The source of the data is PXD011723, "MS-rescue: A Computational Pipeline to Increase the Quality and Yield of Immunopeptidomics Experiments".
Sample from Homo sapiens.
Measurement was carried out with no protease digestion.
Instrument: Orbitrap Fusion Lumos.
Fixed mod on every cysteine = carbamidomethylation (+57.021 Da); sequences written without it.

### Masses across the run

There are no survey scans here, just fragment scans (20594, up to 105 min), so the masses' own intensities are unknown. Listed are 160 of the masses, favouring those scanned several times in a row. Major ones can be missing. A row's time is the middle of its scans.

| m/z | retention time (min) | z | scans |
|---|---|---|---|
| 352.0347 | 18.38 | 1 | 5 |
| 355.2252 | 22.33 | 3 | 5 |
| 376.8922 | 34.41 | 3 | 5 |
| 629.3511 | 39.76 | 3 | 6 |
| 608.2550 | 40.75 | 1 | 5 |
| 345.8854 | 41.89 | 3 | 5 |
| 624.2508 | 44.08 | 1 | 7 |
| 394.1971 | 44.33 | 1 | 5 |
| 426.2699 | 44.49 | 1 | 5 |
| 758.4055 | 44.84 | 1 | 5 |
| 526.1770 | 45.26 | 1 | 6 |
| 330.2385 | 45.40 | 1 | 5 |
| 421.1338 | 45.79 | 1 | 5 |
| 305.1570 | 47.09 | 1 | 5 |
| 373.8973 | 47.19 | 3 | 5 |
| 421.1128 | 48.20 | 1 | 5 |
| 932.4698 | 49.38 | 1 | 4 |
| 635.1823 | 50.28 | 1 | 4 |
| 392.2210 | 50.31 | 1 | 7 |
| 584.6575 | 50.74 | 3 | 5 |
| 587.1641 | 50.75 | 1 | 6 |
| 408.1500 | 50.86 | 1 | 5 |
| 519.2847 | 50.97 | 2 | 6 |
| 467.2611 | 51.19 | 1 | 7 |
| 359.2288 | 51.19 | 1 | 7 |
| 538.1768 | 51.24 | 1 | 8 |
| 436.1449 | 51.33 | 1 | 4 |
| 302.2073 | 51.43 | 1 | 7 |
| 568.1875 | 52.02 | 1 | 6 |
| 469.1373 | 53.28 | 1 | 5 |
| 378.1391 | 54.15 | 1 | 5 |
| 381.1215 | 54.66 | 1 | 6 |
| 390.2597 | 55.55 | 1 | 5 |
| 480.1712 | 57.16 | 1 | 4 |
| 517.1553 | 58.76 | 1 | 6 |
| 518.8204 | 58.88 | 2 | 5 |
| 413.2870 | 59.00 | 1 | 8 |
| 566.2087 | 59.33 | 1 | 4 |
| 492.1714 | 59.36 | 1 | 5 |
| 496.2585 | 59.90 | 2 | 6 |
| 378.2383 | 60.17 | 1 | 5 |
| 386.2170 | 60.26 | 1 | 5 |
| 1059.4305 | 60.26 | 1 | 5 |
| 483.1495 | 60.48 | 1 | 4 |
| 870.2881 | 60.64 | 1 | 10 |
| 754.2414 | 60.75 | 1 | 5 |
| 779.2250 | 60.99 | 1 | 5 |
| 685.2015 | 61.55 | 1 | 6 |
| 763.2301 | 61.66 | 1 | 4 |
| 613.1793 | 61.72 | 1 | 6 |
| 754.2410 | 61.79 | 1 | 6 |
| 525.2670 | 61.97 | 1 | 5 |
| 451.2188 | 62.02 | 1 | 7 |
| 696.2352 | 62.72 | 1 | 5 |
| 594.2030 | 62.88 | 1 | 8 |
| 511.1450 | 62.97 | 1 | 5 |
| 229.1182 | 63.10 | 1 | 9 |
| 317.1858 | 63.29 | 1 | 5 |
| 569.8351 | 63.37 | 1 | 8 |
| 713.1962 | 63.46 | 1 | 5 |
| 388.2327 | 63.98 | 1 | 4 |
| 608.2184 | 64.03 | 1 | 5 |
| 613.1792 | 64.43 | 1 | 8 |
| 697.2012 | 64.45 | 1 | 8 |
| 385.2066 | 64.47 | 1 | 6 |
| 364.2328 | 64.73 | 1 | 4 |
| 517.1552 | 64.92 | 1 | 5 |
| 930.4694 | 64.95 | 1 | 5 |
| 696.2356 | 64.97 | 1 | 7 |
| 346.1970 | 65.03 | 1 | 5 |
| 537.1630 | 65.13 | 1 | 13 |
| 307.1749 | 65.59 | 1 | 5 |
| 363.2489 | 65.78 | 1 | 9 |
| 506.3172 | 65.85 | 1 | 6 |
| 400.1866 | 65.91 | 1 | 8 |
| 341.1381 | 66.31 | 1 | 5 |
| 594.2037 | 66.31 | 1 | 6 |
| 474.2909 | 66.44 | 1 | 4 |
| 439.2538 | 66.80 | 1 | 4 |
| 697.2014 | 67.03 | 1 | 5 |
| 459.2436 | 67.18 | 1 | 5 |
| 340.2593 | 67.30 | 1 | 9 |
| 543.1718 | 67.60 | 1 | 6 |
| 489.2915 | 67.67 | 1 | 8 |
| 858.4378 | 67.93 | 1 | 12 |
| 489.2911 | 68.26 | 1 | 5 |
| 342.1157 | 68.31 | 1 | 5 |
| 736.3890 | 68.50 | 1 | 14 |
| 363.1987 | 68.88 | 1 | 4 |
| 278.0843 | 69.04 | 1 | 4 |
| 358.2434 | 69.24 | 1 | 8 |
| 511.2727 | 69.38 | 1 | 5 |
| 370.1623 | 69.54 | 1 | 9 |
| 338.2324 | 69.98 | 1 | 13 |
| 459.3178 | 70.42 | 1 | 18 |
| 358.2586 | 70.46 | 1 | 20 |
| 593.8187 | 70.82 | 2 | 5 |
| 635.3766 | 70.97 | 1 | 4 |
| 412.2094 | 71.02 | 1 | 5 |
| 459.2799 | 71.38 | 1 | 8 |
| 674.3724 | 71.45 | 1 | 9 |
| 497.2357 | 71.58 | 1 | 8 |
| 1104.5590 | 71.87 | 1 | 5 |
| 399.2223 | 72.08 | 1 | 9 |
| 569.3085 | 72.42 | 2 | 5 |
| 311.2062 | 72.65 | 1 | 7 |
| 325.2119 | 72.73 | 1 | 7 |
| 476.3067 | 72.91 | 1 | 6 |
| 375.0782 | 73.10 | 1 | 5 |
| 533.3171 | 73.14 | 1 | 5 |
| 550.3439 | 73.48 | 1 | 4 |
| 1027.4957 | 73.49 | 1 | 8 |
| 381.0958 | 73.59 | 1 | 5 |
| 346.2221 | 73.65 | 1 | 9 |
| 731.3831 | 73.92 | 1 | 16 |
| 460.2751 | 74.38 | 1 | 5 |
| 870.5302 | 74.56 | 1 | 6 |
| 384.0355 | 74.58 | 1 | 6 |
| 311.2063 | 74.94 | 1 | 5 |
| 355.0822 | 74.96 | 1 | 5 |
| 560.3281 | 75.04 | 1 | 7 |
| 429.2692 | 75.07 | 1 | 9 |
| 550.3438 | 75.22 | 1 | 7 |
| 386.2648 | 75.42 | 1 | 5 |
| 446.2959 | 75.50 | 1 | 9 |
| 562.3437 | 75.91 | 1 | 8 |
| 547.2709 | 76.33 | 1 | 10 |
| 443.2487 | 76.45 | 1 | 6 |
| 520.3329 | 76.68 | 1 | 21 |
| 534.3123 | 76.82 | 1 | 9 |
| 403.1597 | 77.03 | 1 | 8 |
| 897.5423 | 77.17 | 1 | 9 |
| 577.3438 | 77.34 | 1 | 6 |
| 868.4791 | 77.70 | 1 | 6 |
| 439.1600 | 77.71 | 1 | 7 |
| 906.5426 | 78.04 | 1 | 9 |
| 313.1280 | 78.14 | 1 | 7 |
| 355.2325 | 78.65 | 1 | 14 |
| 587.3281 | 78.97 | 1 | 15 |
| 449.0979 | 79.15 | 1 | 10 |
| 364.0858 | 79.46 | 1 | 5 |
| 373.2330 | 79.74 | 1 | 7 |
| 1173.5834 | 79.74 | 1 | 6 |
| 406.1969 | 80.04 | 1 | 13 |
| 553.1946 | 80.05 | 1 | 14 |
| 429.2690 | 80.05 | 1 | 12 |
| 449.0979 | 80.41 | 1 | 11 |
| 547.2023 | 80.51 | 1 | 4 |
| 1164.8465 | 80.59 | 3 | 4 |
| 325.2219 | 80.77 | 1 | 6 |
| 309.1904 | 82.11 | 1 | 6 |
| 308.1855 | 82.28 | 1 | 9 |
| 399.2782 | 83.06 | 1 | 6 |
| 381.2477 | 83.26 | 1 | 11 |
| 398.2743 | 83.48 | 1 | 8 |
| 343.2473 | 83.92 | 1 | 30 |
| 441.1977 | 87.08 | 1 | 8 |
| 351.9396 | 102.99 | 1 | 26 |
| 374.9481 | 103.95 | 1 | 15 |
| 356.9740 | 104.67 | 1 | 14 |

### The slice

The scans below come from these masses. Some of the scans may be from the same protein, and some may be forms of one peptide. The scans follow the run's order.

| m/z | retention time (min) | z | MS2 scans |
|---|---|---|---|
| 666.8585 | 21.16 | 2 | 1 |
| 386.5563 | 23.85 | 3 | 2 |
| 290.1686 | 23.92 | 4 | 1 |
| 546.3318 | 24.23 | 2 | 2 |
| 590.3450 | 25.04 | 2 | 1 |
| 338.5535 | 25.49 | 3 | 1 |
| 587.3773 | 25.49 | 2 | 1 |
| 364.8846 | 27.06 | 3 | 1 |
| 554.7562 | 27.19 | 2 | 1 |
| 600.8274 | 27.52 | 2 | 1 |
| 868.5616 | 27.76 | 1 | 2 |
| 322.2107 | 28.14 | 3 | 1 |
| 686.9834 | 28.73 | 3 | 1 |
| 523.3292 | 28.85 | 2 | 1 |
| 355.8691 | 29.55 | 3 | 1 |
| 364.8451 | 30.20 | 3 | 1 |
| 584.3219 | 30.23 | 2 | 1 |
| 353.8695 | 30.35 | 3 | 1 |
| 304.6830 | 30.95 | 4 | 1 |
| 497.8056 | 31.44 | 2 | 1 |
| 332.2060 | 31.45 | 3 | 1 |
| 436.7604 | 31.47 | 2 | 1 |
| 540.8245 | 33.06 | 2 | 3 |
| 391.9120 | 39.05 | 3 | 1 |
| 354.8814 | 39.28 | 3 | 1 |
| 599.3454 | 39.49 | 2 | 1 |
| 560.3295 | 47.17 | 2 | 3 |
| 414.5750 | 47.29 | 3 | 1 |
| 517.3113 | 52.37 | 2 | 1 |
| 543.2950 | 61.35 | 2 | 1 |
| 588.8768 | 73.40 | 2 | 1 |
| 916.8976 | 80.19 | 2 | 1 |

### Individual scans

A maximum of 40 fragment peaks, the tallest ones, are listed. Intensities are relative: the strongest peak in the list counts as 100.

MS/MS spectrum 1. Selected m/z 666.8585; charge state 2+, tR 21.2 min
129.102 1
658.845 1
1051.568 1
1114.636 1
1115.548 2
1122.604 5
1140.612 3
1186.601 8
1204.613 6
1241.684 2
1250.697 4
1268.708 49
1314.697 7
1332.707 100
Sequence: AM(+15.99)YKRKYSAAK
Assignment confidence: 90%
Annotated peaks:
| m/z | ion |
|---|---|
| 1332.71 | parent |
| 1186.60 | b10 |
| 1122.60 | b10-CH4SO |
| 1115.55 | b9 |
| 1051.57 | b9-CH4SO |
| 1114.64 | y9 |
| 129.10 | y1-H2O |

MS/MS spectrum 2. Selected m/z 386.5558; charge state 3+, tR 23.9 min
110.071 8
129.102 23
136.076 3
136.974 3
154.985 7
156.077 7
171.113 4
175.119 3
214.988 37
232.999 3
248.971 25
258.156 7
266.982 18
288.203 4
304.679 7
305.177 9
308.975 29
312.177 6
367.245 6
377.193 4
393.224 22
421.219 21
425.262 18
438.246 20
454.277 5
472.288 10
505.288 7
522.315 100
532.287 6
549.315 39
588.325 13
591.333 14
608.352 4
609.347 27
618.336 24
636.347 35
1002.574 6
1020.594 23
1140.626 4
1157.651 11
Sequence: RTYKSPLRH
Assignment confidence: 99%
Annotated peaks:
| m/z | ion |
|---|---|
| 522.32 | y4 |
| 549.32 | b4 |
| 636.35 | b5 |
| 609.35 | y5 |
| 618.34 | b5-H2O |
| 393.22 | a3 |
| 421.22 | b3 |
| 425.26 | y3 |
| 591.33 | y5-H2O |
| 1157.65 | parent |
| 305.18 | y5++ |
| 110.07 | imm(H) |
| 156.08 | y1 |
| 505.29 | y4-NH3 |
| 258.16 | b2 |
| 367.25 | int PLR |
| 312.18 | y2 |
| 532.29 | b4-NH3 |
| 454.28 | int SPLR |
| 608.35 | a5 |
| 136.08 | imm(Y) |

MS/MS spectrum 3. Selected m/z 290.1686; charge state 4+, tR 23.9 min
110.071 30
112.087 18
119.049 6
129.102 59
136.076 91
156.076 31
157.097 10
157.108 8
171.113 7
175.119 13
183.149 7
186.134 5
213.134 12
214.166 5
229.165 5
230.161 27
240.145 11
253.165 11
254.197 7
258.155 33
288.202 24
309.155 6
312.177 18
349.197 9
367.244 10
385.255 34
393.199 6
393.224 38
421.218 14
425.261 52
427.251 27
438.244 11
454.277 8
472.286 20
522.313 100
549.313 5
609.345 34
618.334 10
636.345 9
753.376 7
The same neutral mass as scan 2, at another charge and at about the same time. The peaks in common include scan 2's b3, b4, b5, y1, y2, y3, y4 and y5.
Sequence: RTYKSPLRH
Assignment confidence: 99%
Annotated peaks:
| m/z | ion |
|---|---|
| 522.31 | y4 |
| 136.08 | imm(Y) |
| 425.26 | y3 |
| 393.22 | a3 |
| 609.35 | y5 |
| 258.16 | b2 |
| 156.08 | y1 |
| 110.07 | imm(H) |
| 230.16 | a2 |
| 112.09 | imm(R-NH3) |
| 312.18 | y2 |
| 421.22 | b3 |
| 213.13 | y3++ |
| 240.15 | b2-H2O |
| 367.24 | int PLR |
| 618.33 | b5-H2O |
| 636.35 | b5 |
| 454.28 | int SPLR |
| 549.31 | b4 |

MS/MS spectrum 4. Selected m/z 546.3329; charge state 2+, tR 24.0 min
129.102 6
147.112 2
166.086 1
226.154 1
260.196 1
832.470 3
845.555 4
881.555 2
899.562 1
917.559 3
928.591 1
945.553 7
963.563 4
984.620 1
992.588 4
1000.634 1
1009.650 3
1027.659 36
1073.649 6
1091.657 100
Sequence: VM(+15.99)SKRTILK
Assignment confidence: 90%
Annotated peaks:
| m/z | ion |
|---|---|
| 1091.66 | parent |
| 945.55 | b8 |
| 129.10 | y1-H2O |
| 845.56 | y7 |
| 992.59 | y8 |
| 917.56 | a8 |
| 832.47 | b7 |
| 881.56 | b8-CH4SO |
| 147.11 | y1 |
| 928.59 | y8-CH4SO |
| 260.20 | y2 |

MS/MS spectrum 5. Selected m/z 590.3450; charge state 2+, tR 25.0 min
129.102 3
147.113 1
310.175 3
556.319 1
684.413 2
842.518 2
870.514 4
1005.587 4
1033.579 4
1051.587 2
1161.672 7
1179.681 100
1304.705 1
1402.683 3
Sequence: RVSNVKSVYK
Assignment confidence: 90%
Annotated peaks:
| m/z | ion |
|---|---|
| 1179.68 | parent |
| 1005.59 | a9 |
| 1033.58 | b9 |
| 870.51 | b8 |
| 129.10 | y1-H2O |
| 310.18 | y2 |
| 842.52 | a8 |
| 684.41 | b6 |
| 147.11 | y1 |
| 556.32 | b5 |

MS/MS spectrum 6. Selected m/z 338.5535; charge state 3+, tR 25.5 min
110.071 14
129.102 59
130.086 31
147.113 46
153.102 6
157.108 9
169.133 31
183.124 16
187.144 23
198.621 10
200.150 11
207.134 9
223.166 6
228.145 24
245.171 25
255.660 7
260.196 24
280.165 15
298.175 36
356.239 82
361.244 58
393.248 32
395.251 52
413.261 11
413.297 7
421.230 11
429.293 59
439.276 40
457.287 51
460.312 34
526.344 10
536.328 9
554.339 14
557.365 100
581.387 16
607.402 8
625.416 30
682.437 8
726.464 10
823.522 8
Sequence: RAKTPVTLK
Assignment confidence: 99%
Annotated peaks:
| m/z | ion |
|---|---|
| 557.37 | y5 |
| 356.24 | b3 |
| 429.29 | a4 |
| 129.10 | y1-H2O |
| 361.24 | y3 |
| 457.29 | b4 |
| 147.11 | y1 |
| 439.28 | b4-H2O |
| 298.18 | int TPV |
| 460.31 | y4 |
| 130.09 | y1-NH3 |
| 228.15 | b2 |
| 260.20 | y2 |
| 280.17 | int TPV-H2O |
| 554.34 | b5 |
| 200.15 | a2 |
| 526.34 | a5 |
| 536.33 | b5-H2O |

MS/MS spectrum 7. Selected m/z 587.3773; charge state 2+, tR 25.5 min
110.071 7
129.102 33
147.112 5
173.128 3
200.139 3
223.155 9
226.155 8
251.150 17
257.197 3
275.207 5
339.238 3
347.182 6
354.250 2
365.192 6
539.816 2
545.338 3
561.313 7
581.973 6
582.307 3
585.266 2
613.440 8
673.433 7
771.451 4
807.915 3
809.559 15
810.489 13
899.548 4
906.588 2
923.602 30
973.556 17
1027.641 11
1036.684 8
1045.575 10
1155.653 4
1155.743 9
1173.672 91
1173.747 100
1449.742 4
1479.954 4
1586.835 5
Sequence: HLNPVPIKKK
Assignment confidence: 99%
Annotated peaks:
| m/z | ion |
|---|---|
| 1173.75 | parent |
| 129.10 | y1-H2O |
| 923.60 | y8 |
| 251.15 | b2 |
| 809.56 | y7 |
| 1027.64 | b9 |
| 223.16 | a2 |
| 613.44 | y5 |
| 1036.68 | y9 |
| 110.07 | imm(H) |
| 561.31 | b5 |
| 365.19 | b3 |
| 347.18 | b3-H2O |
| 275.21 | y2 |
| 147.11 | y1 |
| 771.45 | b7 |
| 899.55 | b8 |
| 257.20 | y2-H2O |
| 339.24 | int PIK |

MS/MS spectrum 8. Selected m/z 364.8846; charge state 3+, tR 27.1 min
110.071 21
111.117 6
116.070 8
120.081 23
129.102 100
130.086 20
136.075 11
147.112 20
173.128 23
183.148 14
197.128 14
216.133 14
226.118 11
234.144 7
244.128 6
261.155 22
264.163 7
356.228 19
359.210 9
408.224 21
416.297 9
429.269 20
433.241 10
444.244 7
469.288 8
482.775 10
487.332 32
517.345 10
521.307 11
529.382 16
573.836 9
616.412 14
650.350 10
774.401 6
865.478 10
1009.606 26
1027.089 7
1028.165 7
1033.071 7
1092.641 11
Sequence: KVSKEIFNK
Assignment confidence: 99%
Annotated peaks:
| m/z | ion |
|---|---|
| 129.10 | y1-H2O |
| 120.08 | imm(F) |
| 261.16 | y2 |
| 408.22 | y3 |
| 147.11 | y1 |
| 130.09 | y1-NH3 |
| 1092.64 | parent |
| 521.31 | y4 |
| 650.35 | y5 |
| 482.78 | y8++ |
| 433.24 | y7++ |
| 865.48 | y7 |
| 359.21 | parent-NH3+++ |
| 444.24 | int VSKE |
| 244.13 | y2-NH3 |

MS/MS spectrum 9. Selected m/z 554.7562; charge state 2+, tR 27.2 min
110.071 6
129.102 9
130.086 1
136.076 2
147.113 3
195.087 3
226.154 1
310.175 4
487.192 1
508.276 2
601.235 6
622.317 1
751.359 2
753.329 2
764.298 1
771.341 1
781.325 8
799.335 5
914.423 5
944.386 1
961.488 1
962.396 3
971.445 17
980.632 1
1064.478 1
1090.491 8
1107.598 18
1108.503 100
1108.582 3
Sequence: HGYENPTYK
Assignment confidence: 99%
Annotated peaks:
| m/z | ion |
|---|---|
| 1108.50 | parent |
| 971.45 | y8 |
| 129.10 | y1-H2O |
| 781.33 | b7-H2O |
| 601.24 | b5 |
| 110.07 | imm(H) |
| 914.42 | y7 |
| 799.34 | b7 |
| 310.18 | y2 |
| 147.11 | y1 |
| 195.09 | b2 |
| 962.40 | b8 |
| 508.28 | y4 |
| 136.08 | imm(Y) |
| 751.36 | y6 |
| 487.19 | b4 |
| 771.34 | a7 |
| 130.09 | y1-NH3 |
| 944.39 | b8-H2O |
| 622.32 | y5 |

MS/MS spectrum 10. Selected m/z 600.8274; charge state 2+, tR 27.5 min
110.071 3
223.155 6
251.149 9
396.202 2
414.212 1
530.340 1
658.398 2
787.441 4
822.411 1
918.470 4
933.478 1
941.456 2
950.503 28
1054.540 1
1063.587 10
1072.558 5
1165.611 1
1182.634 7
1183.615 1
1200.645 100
Sequence: HLYEQGGRLK
Assignment confidence: 99%
Annotated peaks:
| m/z | ion |
|---|---|
| 1200.65 | parent |
| 950.50 | y8 |
| 1063.59 | y9 |
| 251.15 | b2 |
| 223.16 | a2 |
| 787.44 | y7 |
| 110.07 | imm(H) |
| 658.40 | y6 |
| 941.46 | b8 |
| 396.20 | b3-H2O |
| 1054.54 | b9 |
| 530.34 | y5 |
| 933.48 | y8-NH3 |
| 414.21 | b3 |

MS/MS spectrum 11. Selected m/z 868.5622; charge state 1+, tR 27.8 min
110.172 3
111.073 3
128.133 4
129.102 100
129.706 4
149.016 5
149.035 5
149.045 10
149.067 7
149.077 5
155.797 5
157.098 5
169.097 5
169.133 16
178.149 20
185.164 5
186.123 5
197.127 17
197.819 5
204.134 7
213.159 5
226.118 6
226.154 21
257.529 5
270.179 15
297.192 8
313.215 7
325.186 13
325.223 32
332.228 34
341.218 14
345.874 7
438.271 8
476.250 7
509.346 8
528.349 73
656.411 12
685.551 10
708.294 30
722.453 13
Sequence: VLGAPVKGK
Assignment confidence: 99%
Annotated peaks:
| m/z | ion |
|---|---|
| 129.10 | y1-H2O |
| 528.35 | y5 |
| 332.23 | y3 |
| 325.22 | int PVK |
| 270.18 | b3 |
| 341.22 | b4 |
| 325.19 | int GAPV |
| 722.45 | b8 |
| 656.41 | y7 |
| 438.27 | b5 |
| 204.13 | y2 |
| 226.12 | int GAP |
| 213.16 | b2 |
| 186.12 | y2-H2O |
| 185.16 | a2 |

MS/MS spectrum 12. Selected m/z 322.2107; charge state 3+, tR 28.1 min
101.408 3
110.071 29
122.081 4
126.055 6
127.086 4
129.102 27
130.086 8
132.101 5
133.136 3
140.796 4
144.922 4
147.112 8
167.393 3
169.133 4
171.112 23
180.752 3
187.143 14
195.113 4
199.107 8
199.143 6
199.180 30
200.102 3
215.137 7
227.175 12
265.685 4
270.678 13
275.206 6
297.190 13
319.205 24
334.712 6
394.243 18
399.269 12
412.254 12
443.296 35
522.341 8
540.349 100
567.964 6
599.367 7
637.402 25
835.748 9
Sequence: IITPPPAKK
Assignment confidence: 99%
Annotated peaks:
| m/z | ion |
|---|---|
| 540.35 | y5 |
| 443.30 | y4 |
| 199.18 | a2 |
| 129.10 | y1-H2O |
| 637.40 | y6 |
| 319.21 | y6++ |
| 171.11 | int TP-CO |
| 394.24 | int PPAK |
| 187.14 | int IT-CO |
| 297.19 | int PAK |
| 270.68 | y5++ |
| 227.18 | b2 |
| 199.11 | int TP |
| 130.09 | y1-NH3 |
| 147.11 | y1 |
| 215.14 | int IT |
| 275.21 | y2 |
| 195.11 | int PP |

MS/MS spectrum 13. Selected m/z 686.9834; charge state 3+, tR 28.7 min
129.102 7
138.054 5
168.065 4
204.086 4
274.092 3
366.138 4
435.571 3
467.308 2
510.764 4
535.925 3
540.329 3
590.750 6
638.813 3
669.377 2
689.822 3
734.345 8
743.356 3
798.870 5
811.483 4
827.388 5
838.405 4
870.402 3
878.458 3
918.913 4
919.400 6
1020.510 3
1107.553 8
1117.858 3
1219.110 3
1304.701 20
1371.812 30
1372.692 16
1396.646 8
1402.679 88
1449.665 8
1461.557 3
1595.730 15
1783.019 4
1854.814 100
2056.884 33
Sequence: RKGGSYTQAASSDSAQGSDVS
Assignment confidence: 90%
Annotated peaks:
| m/z | ion |
|---|---|
| 1854.81 | b19 |
| 1595.73 | b16 |
| 1449.67 | b15-H2O |
| 734.35 | b15++ |
| 1396.65 | b14 |
| 1107.55 | b11 |
| 919.40 | b19-NH3++ |
| 510.76 | b10++ |
| 918.91 | b19-H2O++ |
| 1020.51 | b10 |
| 878.46 | b8 |
| 870.40 | b18++ |
| 689.82 | b14-H2O++ |

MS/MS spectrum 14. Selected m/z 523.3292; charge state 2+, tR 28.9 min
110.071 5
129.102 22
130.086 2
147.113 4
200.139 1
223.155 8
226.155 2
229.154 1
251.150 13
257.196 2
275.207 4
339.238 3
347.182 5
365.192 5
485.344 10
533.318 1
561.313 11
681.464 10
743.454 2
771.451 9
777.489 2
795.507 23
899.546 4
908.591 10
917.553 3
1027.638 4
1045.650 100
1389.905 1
Compared with scan 7, the neutral mass is about 128.10 Da lighter. Shared peaks include scan 7's b2, b3, b5, b7, b8, y1 and y2. Shifted by that mass: that scan's y5 to 485.34 (y4 here), y7 to 681.46 (y6 here), y8 to 795.51 (y7 here), y9 to 908.59 (y8 here).
Sequence: HLNPVPIKK
Assignment confidence: 99%
Annotated peaks:
| m/z | ion |
|---|---|
| 1045.65 | parent |
| 795.51 | y7 |
| 129.10 | y1-H2O |
| 251.15 | b2 |
| 561.31 | b5 |
| 908.59 | y8 |
| 681.46 | y6 |
| 485.34 | y4 |
| 771.45 | b7 |
| 223.16 | a2 |
| 365.19 | b3 |
| 347.18 | b3-H2O |
| 110.07 | imm(H) |
| 275.21 | y2 |
| 147.11 | y1 |
| 899.55 | b8 |
| 339.24 | int PIK |
| 743.45 | a7 |
| 257.20 | y2-H2O |
| 130.09 | y1-NH3 |
| 533.32 | a5 |

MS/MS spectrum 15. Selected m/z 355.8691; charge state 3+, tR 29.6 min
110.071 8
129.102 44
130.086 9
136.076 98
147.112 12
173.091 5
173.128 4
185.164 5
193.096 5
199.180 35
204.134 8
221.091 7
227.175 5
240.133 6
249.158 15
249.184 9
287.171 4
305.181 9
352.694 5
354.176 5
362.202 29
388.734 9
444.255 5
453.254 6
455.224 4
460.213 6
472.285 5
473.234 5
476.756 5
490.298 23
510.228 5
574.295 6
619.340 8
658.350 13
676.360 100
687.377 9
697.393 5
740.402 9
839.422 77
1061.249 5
Sequence: LLYGEKGTGK
Assignment confidence: 99%
Annotated peaks:
| m/z | ion |
|---|---|
| 676.36 | y7 |
| 136.08 | imm(Y) |
| 839.42 | y8 |
| 129.10 | y1-H2O |
| 199.18 | a2 |
| 362.20 | y4 |
| 490.30 | y5 |
| 658.35 | y7-H2O |
| 147.11 | y1 |
| 130.09 | y1-NH3 |
| 305.18 | y3 |
| 619.34 | y6 |
| 204.13 | y2 |
| 221.09 | int YG |
| 173.09 | y4-NH3++ |
| 227.18 | b2 |
| 476.76 | y9++ |
| 193.10 | int YG-CO |
| 472.29 | y5-H2O |
| 287.17 | y3-H2O |

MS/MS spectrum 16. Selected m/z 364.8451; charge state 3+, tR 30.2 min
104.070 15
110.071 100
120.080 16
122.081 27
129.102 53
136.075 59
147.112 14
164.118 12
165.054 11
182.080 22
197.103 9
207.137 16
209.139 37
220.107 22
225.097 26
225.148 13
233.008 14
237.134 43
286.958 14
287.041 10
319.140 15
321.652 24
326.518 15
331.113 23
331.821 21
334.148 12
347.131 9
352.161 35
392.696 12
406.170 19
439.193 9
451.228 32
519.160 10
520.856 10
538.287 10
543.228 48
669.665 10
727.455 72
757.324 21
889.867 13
Sequence: VHVDVHSHY
Assignment confidence: 99%
Annotated peaks:
| m/z | ion |
|---|---|
| 110.07 | imm(H) |
| 136.08 | imm(Y) |
| 543.23 | y4 |
| 237.13 | b2 |
| 209.14 | a2 |
| 352.16 | int HVD |
| 451.23 | b4 |
| 225.10 | int HS |
| 321.65 | y5++ |
| 182.08 | y1 |
| 757.32 | y6 |
| 331.82 | y8+++ |
| 406.17 | y3 |
| 319.14 | y2 |
| 439.19 | int DVHS |
| 197.10 | int HS-CO |

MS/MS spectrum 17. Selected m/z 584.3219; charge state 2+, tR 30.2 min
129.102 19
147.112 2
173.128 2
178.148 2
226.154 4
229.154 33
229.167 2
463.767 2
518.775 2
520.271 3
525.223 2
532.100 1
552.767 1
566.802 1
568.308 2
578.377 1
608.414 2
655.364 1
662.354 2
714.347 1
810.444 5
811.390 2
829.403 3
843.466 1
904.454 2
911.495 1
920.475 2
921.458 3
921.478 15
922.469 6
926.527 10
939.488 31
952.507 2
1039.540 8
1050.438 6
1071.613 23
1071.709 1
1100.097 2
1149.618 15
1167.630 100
Sequence: KPINDNKEPL
Assignment confidence: 99%
Annotated peaks:
| m/z | ion |
|---|---|
| 1167.63 | parent |
| 229.15 | y2 |
| 939.49 | b8 |
| 921.48 | b8-H2O |
| 1039.54 | y9 |
| 922.47 | b8-NH3 |
| 810.44 | b7 |
| 226.15 | b2 |
| 520.27 | y9++ |
| 829.40 | y7 |
| 518.78 | b9++ |
| 811.39 | y7-H2O |
| 568.31 | b5 |
| 911.50 | a8 |

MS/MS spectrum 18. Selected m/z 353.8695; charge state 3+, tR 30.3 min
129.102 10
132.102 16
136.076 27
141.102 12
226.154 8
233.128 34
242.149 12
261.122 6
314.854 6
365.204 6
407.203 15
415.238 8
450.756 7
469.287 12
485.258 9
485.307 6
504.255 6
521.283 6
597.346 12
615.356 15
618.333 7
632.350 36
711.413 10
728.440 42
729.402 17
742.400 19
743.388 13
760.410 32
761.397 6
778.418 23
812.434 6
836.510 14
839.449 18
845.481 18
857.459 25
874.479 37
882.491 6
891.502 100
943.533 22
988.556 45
Sequence: APYSRPKQL
Assignment confidence: 99%
Annotated peaks:
| m/z | ion |
|---|---|
| 891.50 | y7 |
| 988.56 | y8 |
| 728.44 | y6 |
| 874.48 | y7-NH3 |
| 233.13 | int PY-CO |
| 136.08 | imm(Y) |
| 729.40 | int PYSRPK |
| 132.10 | y1 |
| 407.20 | int YSR |
| 141.10 | a2 |
| 242.15 | y2-H2O |
| 469.29 | int SRPK |
| 711.41 | y6-NH3 |
| 226.15 | int PK |
| 485.31 | y4 |
| 261.12 | int PY |
| 504.26 | int PYSR |

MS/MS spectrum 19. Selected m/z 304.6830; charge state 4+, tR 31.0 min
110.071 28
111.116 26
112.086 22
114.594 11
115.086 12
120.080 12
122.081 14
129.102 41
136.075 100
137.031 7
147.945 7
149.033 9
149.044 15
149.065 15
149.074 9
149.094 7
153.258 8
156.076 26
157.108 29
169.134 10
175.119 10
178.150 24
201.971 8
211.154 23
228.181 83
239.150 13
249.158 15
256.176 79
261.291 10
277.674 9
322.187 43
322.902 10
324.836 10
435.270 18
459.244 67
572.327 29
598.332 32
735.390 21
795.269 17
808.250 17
Sequence: RVPKYIFRH
Assignment confidence: 99%
Annotated peaks:
| m/z | ion |
|---|---|
| 136.08 | imm(Y) |
| 228.18 | a2 |
| 256.18 | b2 |
| 459.24 | y3 |
| 572.33 | y4 |
| 110.07 | imm(H) |
| 156.08 | y1 |
| 112.09 | imm(R-NH3) |
| 735.39 | y5 |
| 239.15 | b2-NH3 |
| 120.08 | b2-NH3++ |

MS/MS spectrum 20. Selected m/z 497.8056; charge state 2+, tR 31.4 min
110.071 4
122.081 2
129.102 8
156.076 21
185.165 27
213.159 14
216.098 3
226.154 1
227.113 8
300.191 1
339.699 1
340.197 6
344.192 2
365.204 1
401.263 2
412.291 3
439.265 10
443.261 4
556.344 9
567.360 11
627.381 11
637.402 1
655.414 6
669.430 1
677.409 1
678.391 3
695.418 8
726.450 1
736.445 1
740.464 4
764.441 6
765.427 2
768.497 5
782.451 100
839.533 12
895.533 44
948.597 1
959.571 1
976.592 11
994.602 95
Sequence: VLSQKVIAH
Assignment confidence: 99%
Annotated peaks:
| m/z | ion |
|---|---|
| 782.45 | y7 |
| 994.60 | parent |
| 895.53 | y8 |
| 185.17 | a2 |
| 156.08 | y1 |
| 213.16 | b2 |
| 839.53 | b8 |
| 567.36 | y5 |
| 439.27 | y4 |
| 556.34 | b5 |
| 695.42 | y6 |
| 227.11 | y2 |
| 340.20 | y3 |
| 655.41 | b6 |
| 764.44 | y7-H2O |
| 768.50 | b7 |
| 443.26 | int SQKV |
| 110.07 | imm(H) |
| 412.29 | int KVIA |
| 216.10 | int SQ |
| 678.39 | y6-NH3 |
| 765.43 | y7-NH3 |
| 344.19 | int SQK |
| 300.19 | b3 |
| 637.40 | b6-H2O |
| 339.70 | y6-NH3++ |

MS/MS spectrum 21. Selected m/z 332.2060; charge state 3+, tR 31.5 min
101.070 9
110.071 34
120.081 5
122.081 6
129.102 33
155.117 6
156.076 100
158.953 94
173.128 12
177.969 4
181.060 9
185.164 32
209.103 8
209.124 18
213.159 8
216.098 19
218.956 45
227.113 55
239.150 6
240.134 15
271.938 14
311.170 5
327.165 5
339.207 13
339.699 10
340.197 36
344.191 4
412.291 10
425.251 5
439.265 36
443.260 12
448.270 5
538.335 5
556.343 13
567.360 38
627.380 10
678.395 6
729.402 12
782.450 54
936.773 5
Same neutral mass as scan 20, at another charge and at about the same time. The peaks in common include that scan's b2, b5, y1, y2, y3, y4, y5 and y7.
Sequence: VLSQKVIAH
Assignment confidence: 99%
Annotated peaks:
| m/z | ion |
|---|---|
| 156.08 | y1 |
| 227.11 | y2 |
| 782.45 | y7 |
| 567.36 | y5 |
| 439.27 | y4 |
| 340.20 | y3 |
| 110.07 | imm(H) |
| 185.16 | a2 |
| 216.10 | int SQ |
| 556.34 | b5 |
| 443.26 | int SQKV |
| 339.70 | y6-NH3++ |
| 412.29 | int KVIA |
| 101.07 | imm(Q) |
| 209.10 | y2-H2O |
| 213.16 | b2 |
| 678.40 | y6-NH3 |
| 538.34 | b5-H2O |
| 448.27 | y8++ |
| 344.19 | int SQK |

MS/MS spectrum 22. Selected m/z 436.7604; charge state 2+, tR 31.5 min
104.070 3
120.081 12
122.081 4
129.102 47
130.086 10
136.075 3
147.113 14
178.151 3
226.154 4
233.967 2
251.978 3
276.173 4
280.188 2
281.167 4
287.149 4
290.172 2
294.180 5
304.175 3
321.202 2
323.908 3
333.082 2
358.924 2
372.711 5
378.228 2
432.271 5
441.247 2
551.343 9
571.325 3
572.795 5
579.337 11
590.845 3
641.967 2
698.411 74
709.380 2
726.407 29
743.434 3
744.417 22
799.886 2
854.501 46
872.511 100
Sequence: no peptide assigned

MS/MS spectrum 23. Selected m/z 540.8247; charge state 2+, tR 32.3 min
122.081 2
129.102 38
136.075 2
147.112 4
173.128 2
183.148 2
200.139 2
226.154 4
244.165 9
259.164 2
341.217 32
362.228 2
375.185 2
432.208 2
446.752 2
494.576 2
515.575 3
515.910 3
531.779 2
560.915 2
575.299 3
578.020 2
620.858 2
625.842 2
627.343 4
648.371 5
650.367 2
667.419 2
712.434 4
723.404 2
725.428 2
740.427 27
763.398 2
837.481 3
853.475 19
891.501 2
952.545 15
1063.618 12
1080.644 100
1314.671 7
Sequence: KVGENVLPPK
Assignment confidence: 99%
Annotated peaks:
| m/z | ion |
|---|---|
| 1080.64 | parent |
| 129.10 | y1-H2O |
| 341.22 | y3 |
| 740.43 | b7 |
| 853.48 | y8 |
| 952.55 | y9 |
| 244.17 | y2 |
| 627.34 | b6 |
| 712.43 | a7 |
| 226.15 | y2-H2O |
| 147.11 | y1 |
| 837.48 | b8 |
| 723.40 | b7-NH3 |
| 667.42 | y6 |

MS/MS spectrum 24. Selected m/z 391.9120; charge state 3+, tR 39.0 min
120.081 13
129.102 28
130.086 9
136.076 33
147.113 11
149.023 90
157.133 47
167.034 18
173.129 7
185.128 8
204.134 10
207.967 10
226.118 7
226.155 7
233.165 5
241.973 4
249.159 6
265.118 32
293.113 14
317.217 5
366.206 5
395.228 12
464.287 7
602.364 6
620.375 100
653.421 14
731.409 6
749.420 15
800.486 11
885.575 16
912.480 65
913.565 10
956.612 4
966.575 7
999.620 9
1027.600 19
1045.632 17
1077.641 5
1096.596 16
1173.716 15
Sequence: RLLNRFLNK
Assignment confidence: 90%
Annotated peaks:
| m/z | ion |
|---|---|
| 129.10 | y1-H2O |
| 1027.60 | b8 |
| 885.58 | a7 |
| 1173.72 | parent |
| 653.42 | b5 |
| 120.08 | imm(F) |
| 147.11 | y1 |
| 800.49 | b6 |
| 913.57 | b7 |
| 999.62 | a8 |
| 130.09 | y1-NH3 |
| 249.16 | b4++ |

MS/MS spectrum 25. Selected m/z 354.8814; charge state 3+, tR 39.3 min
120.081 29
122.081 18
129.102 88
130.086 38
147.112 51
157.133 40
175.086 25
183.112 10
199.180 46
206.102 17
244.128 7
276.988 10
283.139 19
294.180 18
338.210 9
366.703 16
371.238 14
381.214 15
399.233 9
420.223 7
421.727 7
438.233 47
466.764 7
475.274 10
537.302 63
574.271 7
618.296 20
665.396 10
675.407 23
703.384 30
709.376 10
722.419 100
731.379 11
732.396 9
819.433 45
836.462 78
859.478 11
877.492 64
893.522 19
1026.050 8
Sequence: LLNGKVGSFK
Assignment confidence: 99%
Annotated peaks:
| m/z | ion |
|---|---|
| 722.42 | y7 |
| 129.10 | y1-H2O |
| 836.46 | y8 |
| 537.30 | y5 |
| 147.11 | y1 |
| 438.23 | y4 |
| 199.18 | a2 |
| 819.43 | y8-NH3 |
| 130.09 | y1-NH3 |
| 120.08 | imm(F) |
| 294.18 | y2 |
| 381.21 | y3 |
| 475.27 | y9++ |
| 665.40 | y6 |
| 399.23 | int NGKV |
| 466.76 | y9-NH3++ |
| 420.22 | y4-H2O |
| 244.13 | int VGS |

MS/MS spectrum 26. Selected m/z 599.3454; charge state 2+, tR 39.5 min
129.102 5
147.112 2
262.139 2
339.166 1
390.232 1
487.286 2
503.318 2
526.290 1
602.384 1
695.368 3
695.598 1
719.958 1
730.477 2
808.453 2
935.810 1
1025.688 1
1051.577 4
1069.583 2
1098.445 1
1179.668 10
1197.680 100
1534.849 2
Sequence: (-17.03)-QLNEKVLKDK
Assignment confidence: 99%
Annotated peaks:
| m/z | ion |
|---|---|
| 1197.68 | parent |
| 129.10 | y1-H2O |
| 1051.58 | b9 |
| 695.37 | b6 |
| 503.32 | y4 |
| 262.14 | y2 |
| 147.11 | y1 |
| 730.48 | y6 |
| 487.29 | y8++ |
| 808.45 | b7 |
| 339.17 | b3 |
| 602.38 | y5 |
| 526.29 | b9++ |
| 390.23 | y3 |

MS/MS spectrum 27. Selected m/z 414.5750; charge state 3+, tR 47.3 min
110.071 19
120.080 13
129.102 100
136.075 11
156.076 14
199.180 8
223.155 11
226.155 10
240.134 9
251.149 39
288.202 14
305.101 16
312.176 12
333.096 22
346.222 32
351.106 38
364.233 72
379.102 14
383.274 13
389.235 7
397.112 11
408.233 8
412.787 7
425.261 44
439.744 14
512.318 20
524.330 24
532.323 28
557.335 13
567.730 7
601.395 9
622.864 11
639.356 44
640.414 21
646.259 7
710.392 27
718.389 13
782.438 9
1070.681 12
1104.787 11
Sequence: HLLPAADVLRH
Assignment confidence: 99%
Annotated peaks:
| m/z | ion |
|---|---|
| 364.23 | b3 |
| 425.26 | y3 |
| 639.36 | y5 |
| 251.15 | b2 |
| 346.22 | b3-H2O |
| 532.32 | b5 |
| 710.39 | y6 |
| 524.33 | y4 |
| 110.07 | imm(H) |
| 156.08 | y1 |
| 439.74 | y8++ |
| 718.39 | b7 |
| 312.18 | y2 |
| 223.16 | a2 |
| 240.13 | int PAA |
| 408.23 | y3-NH3 |

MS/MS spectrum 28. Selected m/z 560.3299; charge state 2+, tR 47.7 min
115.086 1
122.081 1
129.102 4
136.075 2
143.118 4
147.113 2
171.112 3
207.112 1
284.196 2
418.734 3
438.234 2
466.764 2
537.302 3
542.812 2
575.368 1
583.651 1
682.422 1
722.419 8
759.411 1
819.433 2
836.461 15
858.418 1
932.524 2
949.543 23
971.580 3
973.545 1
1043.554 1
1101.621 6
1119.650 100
Compared with scan 25, this peptide measures about 57.02 Da heavier. Recurring here: that scan's y1, y4, y5, y7 and y8.
Sequence: GLLNGKVGSFK
Assignment confidence: 99%
Annotated peaks:
| m/z | ion |
|---|---|
| 1119.65 | parent |
| 949.54 | y9 |
| 836.46 | y8 |
| 722.42 | y7 |
| 143.12 | a2 |
| 129.10 | y1-H2O |
| 418.73 | y8++ |
| 537.30 | y5 |
| 171.11 | b2 |
| 932.52 | y9-NH3 |
| 284.20 | b3 |
| 147.11 | y1 |
| 819.43 | y8-NH3 |
| 438.23 | y4 |
| 466.76 | y9-NH3++ |
| 973.55 | b10 |
| 682.42 | b7 |

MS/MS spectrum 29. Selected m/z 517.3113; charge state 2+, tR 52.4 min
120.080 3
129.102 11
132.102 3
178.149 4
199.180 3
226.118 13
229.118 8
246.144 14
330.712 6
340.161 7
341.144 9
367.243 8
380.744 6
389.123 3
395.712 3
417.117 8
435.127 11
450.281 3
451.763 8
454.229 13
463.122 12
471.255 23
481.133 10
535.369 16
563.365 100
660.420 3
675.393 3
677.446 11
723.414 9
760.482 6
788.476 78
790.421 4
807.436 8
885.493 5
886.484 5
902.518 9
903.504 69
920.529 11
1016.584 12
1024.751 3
Sequence: LPRPVPQNL
Assignment confidence: 99%
Annotated peaks:
| m/z | ion |
|---|---|
| 563.37 | b5 |
| 788.48 | b7 |
| 903.50 | y8-NH3 |
| 471.26 | y4 |
| 535.37 | a5 |
| 246.14 | y2 |
| 454.23 | y4-NH3 |
| 226.12 | int PQ |
| 920.53 | y8 |
| 902.52 | b8 |
| 451.76 | b8++ |
| 229.12 | y2-NH3 |
| 367.24 | b3 |
| 340.16 | int PQN |
| 330.71 | b6++ |
| 760.48 | a7 |
| 885.49 | b8-NH3 |
| 675.39 | int PRPVPQ |
| 132.10 | y1 |
| 450.28 | int PRPV |
| 660.42 | b6 |

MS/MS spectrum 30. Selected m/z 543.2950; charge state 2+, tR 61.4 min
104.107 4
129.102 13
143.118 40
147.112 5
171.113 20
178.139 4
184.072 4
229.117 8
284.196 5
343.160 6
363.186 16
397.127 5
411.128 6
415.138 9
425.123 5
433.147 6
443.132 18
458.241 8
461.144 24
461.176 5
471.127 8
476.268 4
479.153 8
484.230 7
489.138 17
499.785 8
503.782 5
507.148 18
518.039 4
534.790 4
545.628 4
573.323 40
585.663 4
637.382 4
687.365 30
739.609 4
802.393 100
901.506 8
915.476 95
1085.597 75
Sequence: GLLDNPISEK
Assignment confidence: 99%
Annotated peaks:
| m/z | ion |
|---|---|
| 802.39 | y7 |
| 915.48 | y8 |
| 143.12 | a2 |
| 573.32 | y5 |
| 687.37 | y6 |
| 171.11 | b2 |
| 363.19 | y3 |
| 129.10 | y1-H2O |
| 458.24 | y8++ |
| 229.12 | int LD |
| 343.16 | int LDN |
| 147.11 | y1 |
| 284.20 | b3 |
| 476.27 | y4 |

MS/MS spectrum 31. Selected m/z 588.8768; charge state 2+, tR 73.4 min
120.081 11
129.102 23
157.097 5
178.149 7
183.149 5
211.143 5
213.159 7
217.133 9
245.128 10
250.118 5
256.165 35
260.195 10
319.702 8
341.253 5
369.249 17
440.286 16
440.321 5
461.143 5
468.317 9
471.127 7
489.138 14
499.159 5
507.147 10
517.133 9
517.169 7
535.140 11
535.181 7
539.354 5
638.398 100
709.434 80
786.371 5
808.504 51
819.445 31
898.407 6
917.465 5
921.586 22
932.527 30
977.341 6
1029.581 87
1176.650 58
Sequence: GVVLVAPPLRVG
Assignment confidence: 90%
Annotated peaks:
| m/z | ion |
|---|---|
| 638.40 | y6 |
| 709.43 | y7 |
| 808.50 | y8 |
| 256.17 | b3 |
| 129.10 | a2 |
| 921.59 | y9 |
| 369.25 | b4 |
| 468.32 | b5 |
| 319.70 | y6++ |
| 213.16 | int VL |
| 211.14 | int PL |
| 157.10 | b2 |
| 341.25 | a4 |
| 440.32 | a5 |
| 183.15 | int PL-CO |
| 539.35 | b6 |
Probably mixed in: FPISEETIKL, charge 2, m/z 588.83; its peaks: b2 245.13, y2 260.20, y7 819.45, b8 917.47, y8 932.53, y9 1029.58

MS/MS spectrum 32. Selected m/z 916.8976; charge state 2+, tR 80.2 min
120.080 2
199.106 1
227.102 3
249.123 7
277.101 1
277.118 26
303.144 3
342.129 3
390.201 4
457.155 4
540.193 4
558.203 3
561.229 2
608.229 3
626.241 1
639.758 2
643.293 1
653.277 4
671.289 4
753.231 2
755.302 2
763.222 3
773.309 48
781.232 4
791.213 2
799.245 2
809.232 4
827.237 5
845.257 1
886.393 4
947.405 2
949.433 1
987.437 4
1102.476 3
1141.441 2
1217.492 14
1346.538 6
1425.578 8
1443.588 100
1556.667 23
Sequence: FELPEDDTIPDEEHF
Assignment confidence: 99%
Annotated peaks:
| m/z | ion |
|---|---|
| 1443.59 | y12 |
| 773.31 | y6 |
| 277.12 | b2 |
| 1556.67 | y13 |
| 1217.49 | y10 |
| 1425.58 | y12-H2O |
| 249.12 | a2 |
| 1346.54 | y11 |
| 671.29 | int PEDDTI |
| 987.44 | y8 |
| 457.16 | int PEDD |
| 886.39 | y7 |
| 390.20 | b3 |
| 342.13 | int PED |
| 1102.48 | y9 |
| 303.14 | y2 |
| 558.20 | int PEDDT |
| 608.23 | int PDEEH |
| 227.10 | int PE |
| 120.08 | imm(F) |
| 947.41 | b8 |
| 561.23 | y4 |
| 755.30 | y6-H2O |
| 199.11 | int PE-CO |

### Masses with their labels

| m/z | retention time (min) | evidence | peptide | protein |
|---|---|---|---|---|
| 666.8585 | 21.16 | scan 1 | AM(+15.99)YKRKYSAAK | RPL6 |
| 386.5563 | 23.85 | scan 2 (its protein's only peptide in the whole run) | RTYKSPLRH | RTL6 (rests on one peptide) |
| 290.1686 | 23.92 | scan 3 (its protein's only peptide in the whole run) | RTYKSPLRH | RTL6 (rests on one peptide) |
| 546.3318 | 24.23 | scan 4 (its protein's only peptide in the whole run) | VM(+15.99)SKRTILK | MRPL42 (rests on one peptide) |
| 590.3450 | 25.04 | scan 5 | RVSNVKSVYK | MCM4 |
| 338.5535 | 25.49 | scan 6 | RAKTPVTLK | TMPO |
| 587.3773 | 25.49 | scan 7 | HLNPVPIKKK | CDIPTOSP |
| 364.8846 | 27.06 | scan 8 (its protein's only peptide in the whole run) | KVSKEIFNK | EXOSC5 (rests on one peptide) |
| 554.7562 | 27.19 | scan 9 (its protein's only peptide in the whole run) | HGYENPTYK | APLP2 (rests on one peptide) |
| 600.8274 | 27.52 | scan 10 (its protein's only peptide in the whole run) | HLYEQGGRLK | UBN1 (rests on one peptide) |
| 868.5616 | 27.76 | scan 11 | VLGAPVKGK | DDX56 |
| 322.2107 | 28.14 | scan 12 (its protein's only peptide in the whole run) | IITPPPAKK | MACROH2A1 (rests on one peptide) |
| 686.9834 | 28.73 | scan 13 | RKGGSYTQAASSDSAQGSDVS | HLA-A |
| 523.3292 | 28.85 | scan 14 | HLNPVPIKK | CDIPTOSP |
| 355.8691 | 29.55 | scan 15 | LLYGEKGTGK | DAP3 |
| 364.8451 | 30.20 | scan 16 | VHVDVHSHY | FANCI |
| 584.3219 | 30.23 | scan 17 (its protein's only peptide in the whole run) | KPINDNKEPL | PECAM1 (rests on one peptide) |
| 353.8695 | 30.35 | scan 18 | APYSRPKQL | ALYREF |
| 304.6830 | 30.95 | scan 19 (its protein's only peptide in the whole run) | RVPKYIFRH | ALAS1 (rests on one peptide) |
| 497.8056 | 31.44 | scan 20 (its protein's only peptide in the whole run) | VLSQKVIAH | MTHFS (rests on one peptide) |
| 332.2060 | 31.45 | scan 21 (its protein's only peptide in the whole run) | VLSQKVIAH | MTHFS (rests on one peptide) |
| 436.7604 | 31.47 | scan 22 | unknown | - |
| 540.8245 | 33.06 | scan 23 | KVGENVLPPK | PRRC2C |
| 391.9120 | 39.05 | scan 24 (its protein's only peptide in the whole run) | RLLNRFLNK | ACO1 (rests on one peptide) |
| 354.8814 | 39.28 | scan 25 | LLNGKVGSFK | SASH3 |
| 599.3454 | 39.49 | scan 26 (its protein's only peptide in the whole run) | (-17.03)-QLNEKVLKDK | WBP11 (rests on one peptide) |
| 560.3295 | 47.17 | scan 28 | GLLNGKVGSFK | SASH3 |
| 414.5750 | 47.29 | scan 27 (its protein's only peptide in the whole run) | HLLPAADVLRH | ATP2A3 (rests on one peptide) |
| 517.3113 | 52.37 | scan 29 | LPRPVPQNL | RNF216 |
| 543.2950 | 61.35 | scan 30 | GLLDNPISEK | KNL1 |
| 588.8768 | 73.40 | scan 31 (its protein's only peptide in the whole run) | GVVLVAPPLRVG | LSM3 (rests on one peptide) |
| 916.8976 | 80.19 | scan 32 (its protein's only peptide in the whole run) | FELPEDDTIPDEEHF | CSE1L (rests on one peptide) |

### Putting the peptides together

- Scans 7 and 14: 2 peptides of Putative protein T-ENOL (CDIPTOSP, P0DO92). These scans cover residues 56-65 of its 83 residues.
- Scans 25 and 28: 2 peptides of SAM and SH3 domain-containing protein 3 (SASH3, O75995). These scans cover residues 215-225 of its 380 residues.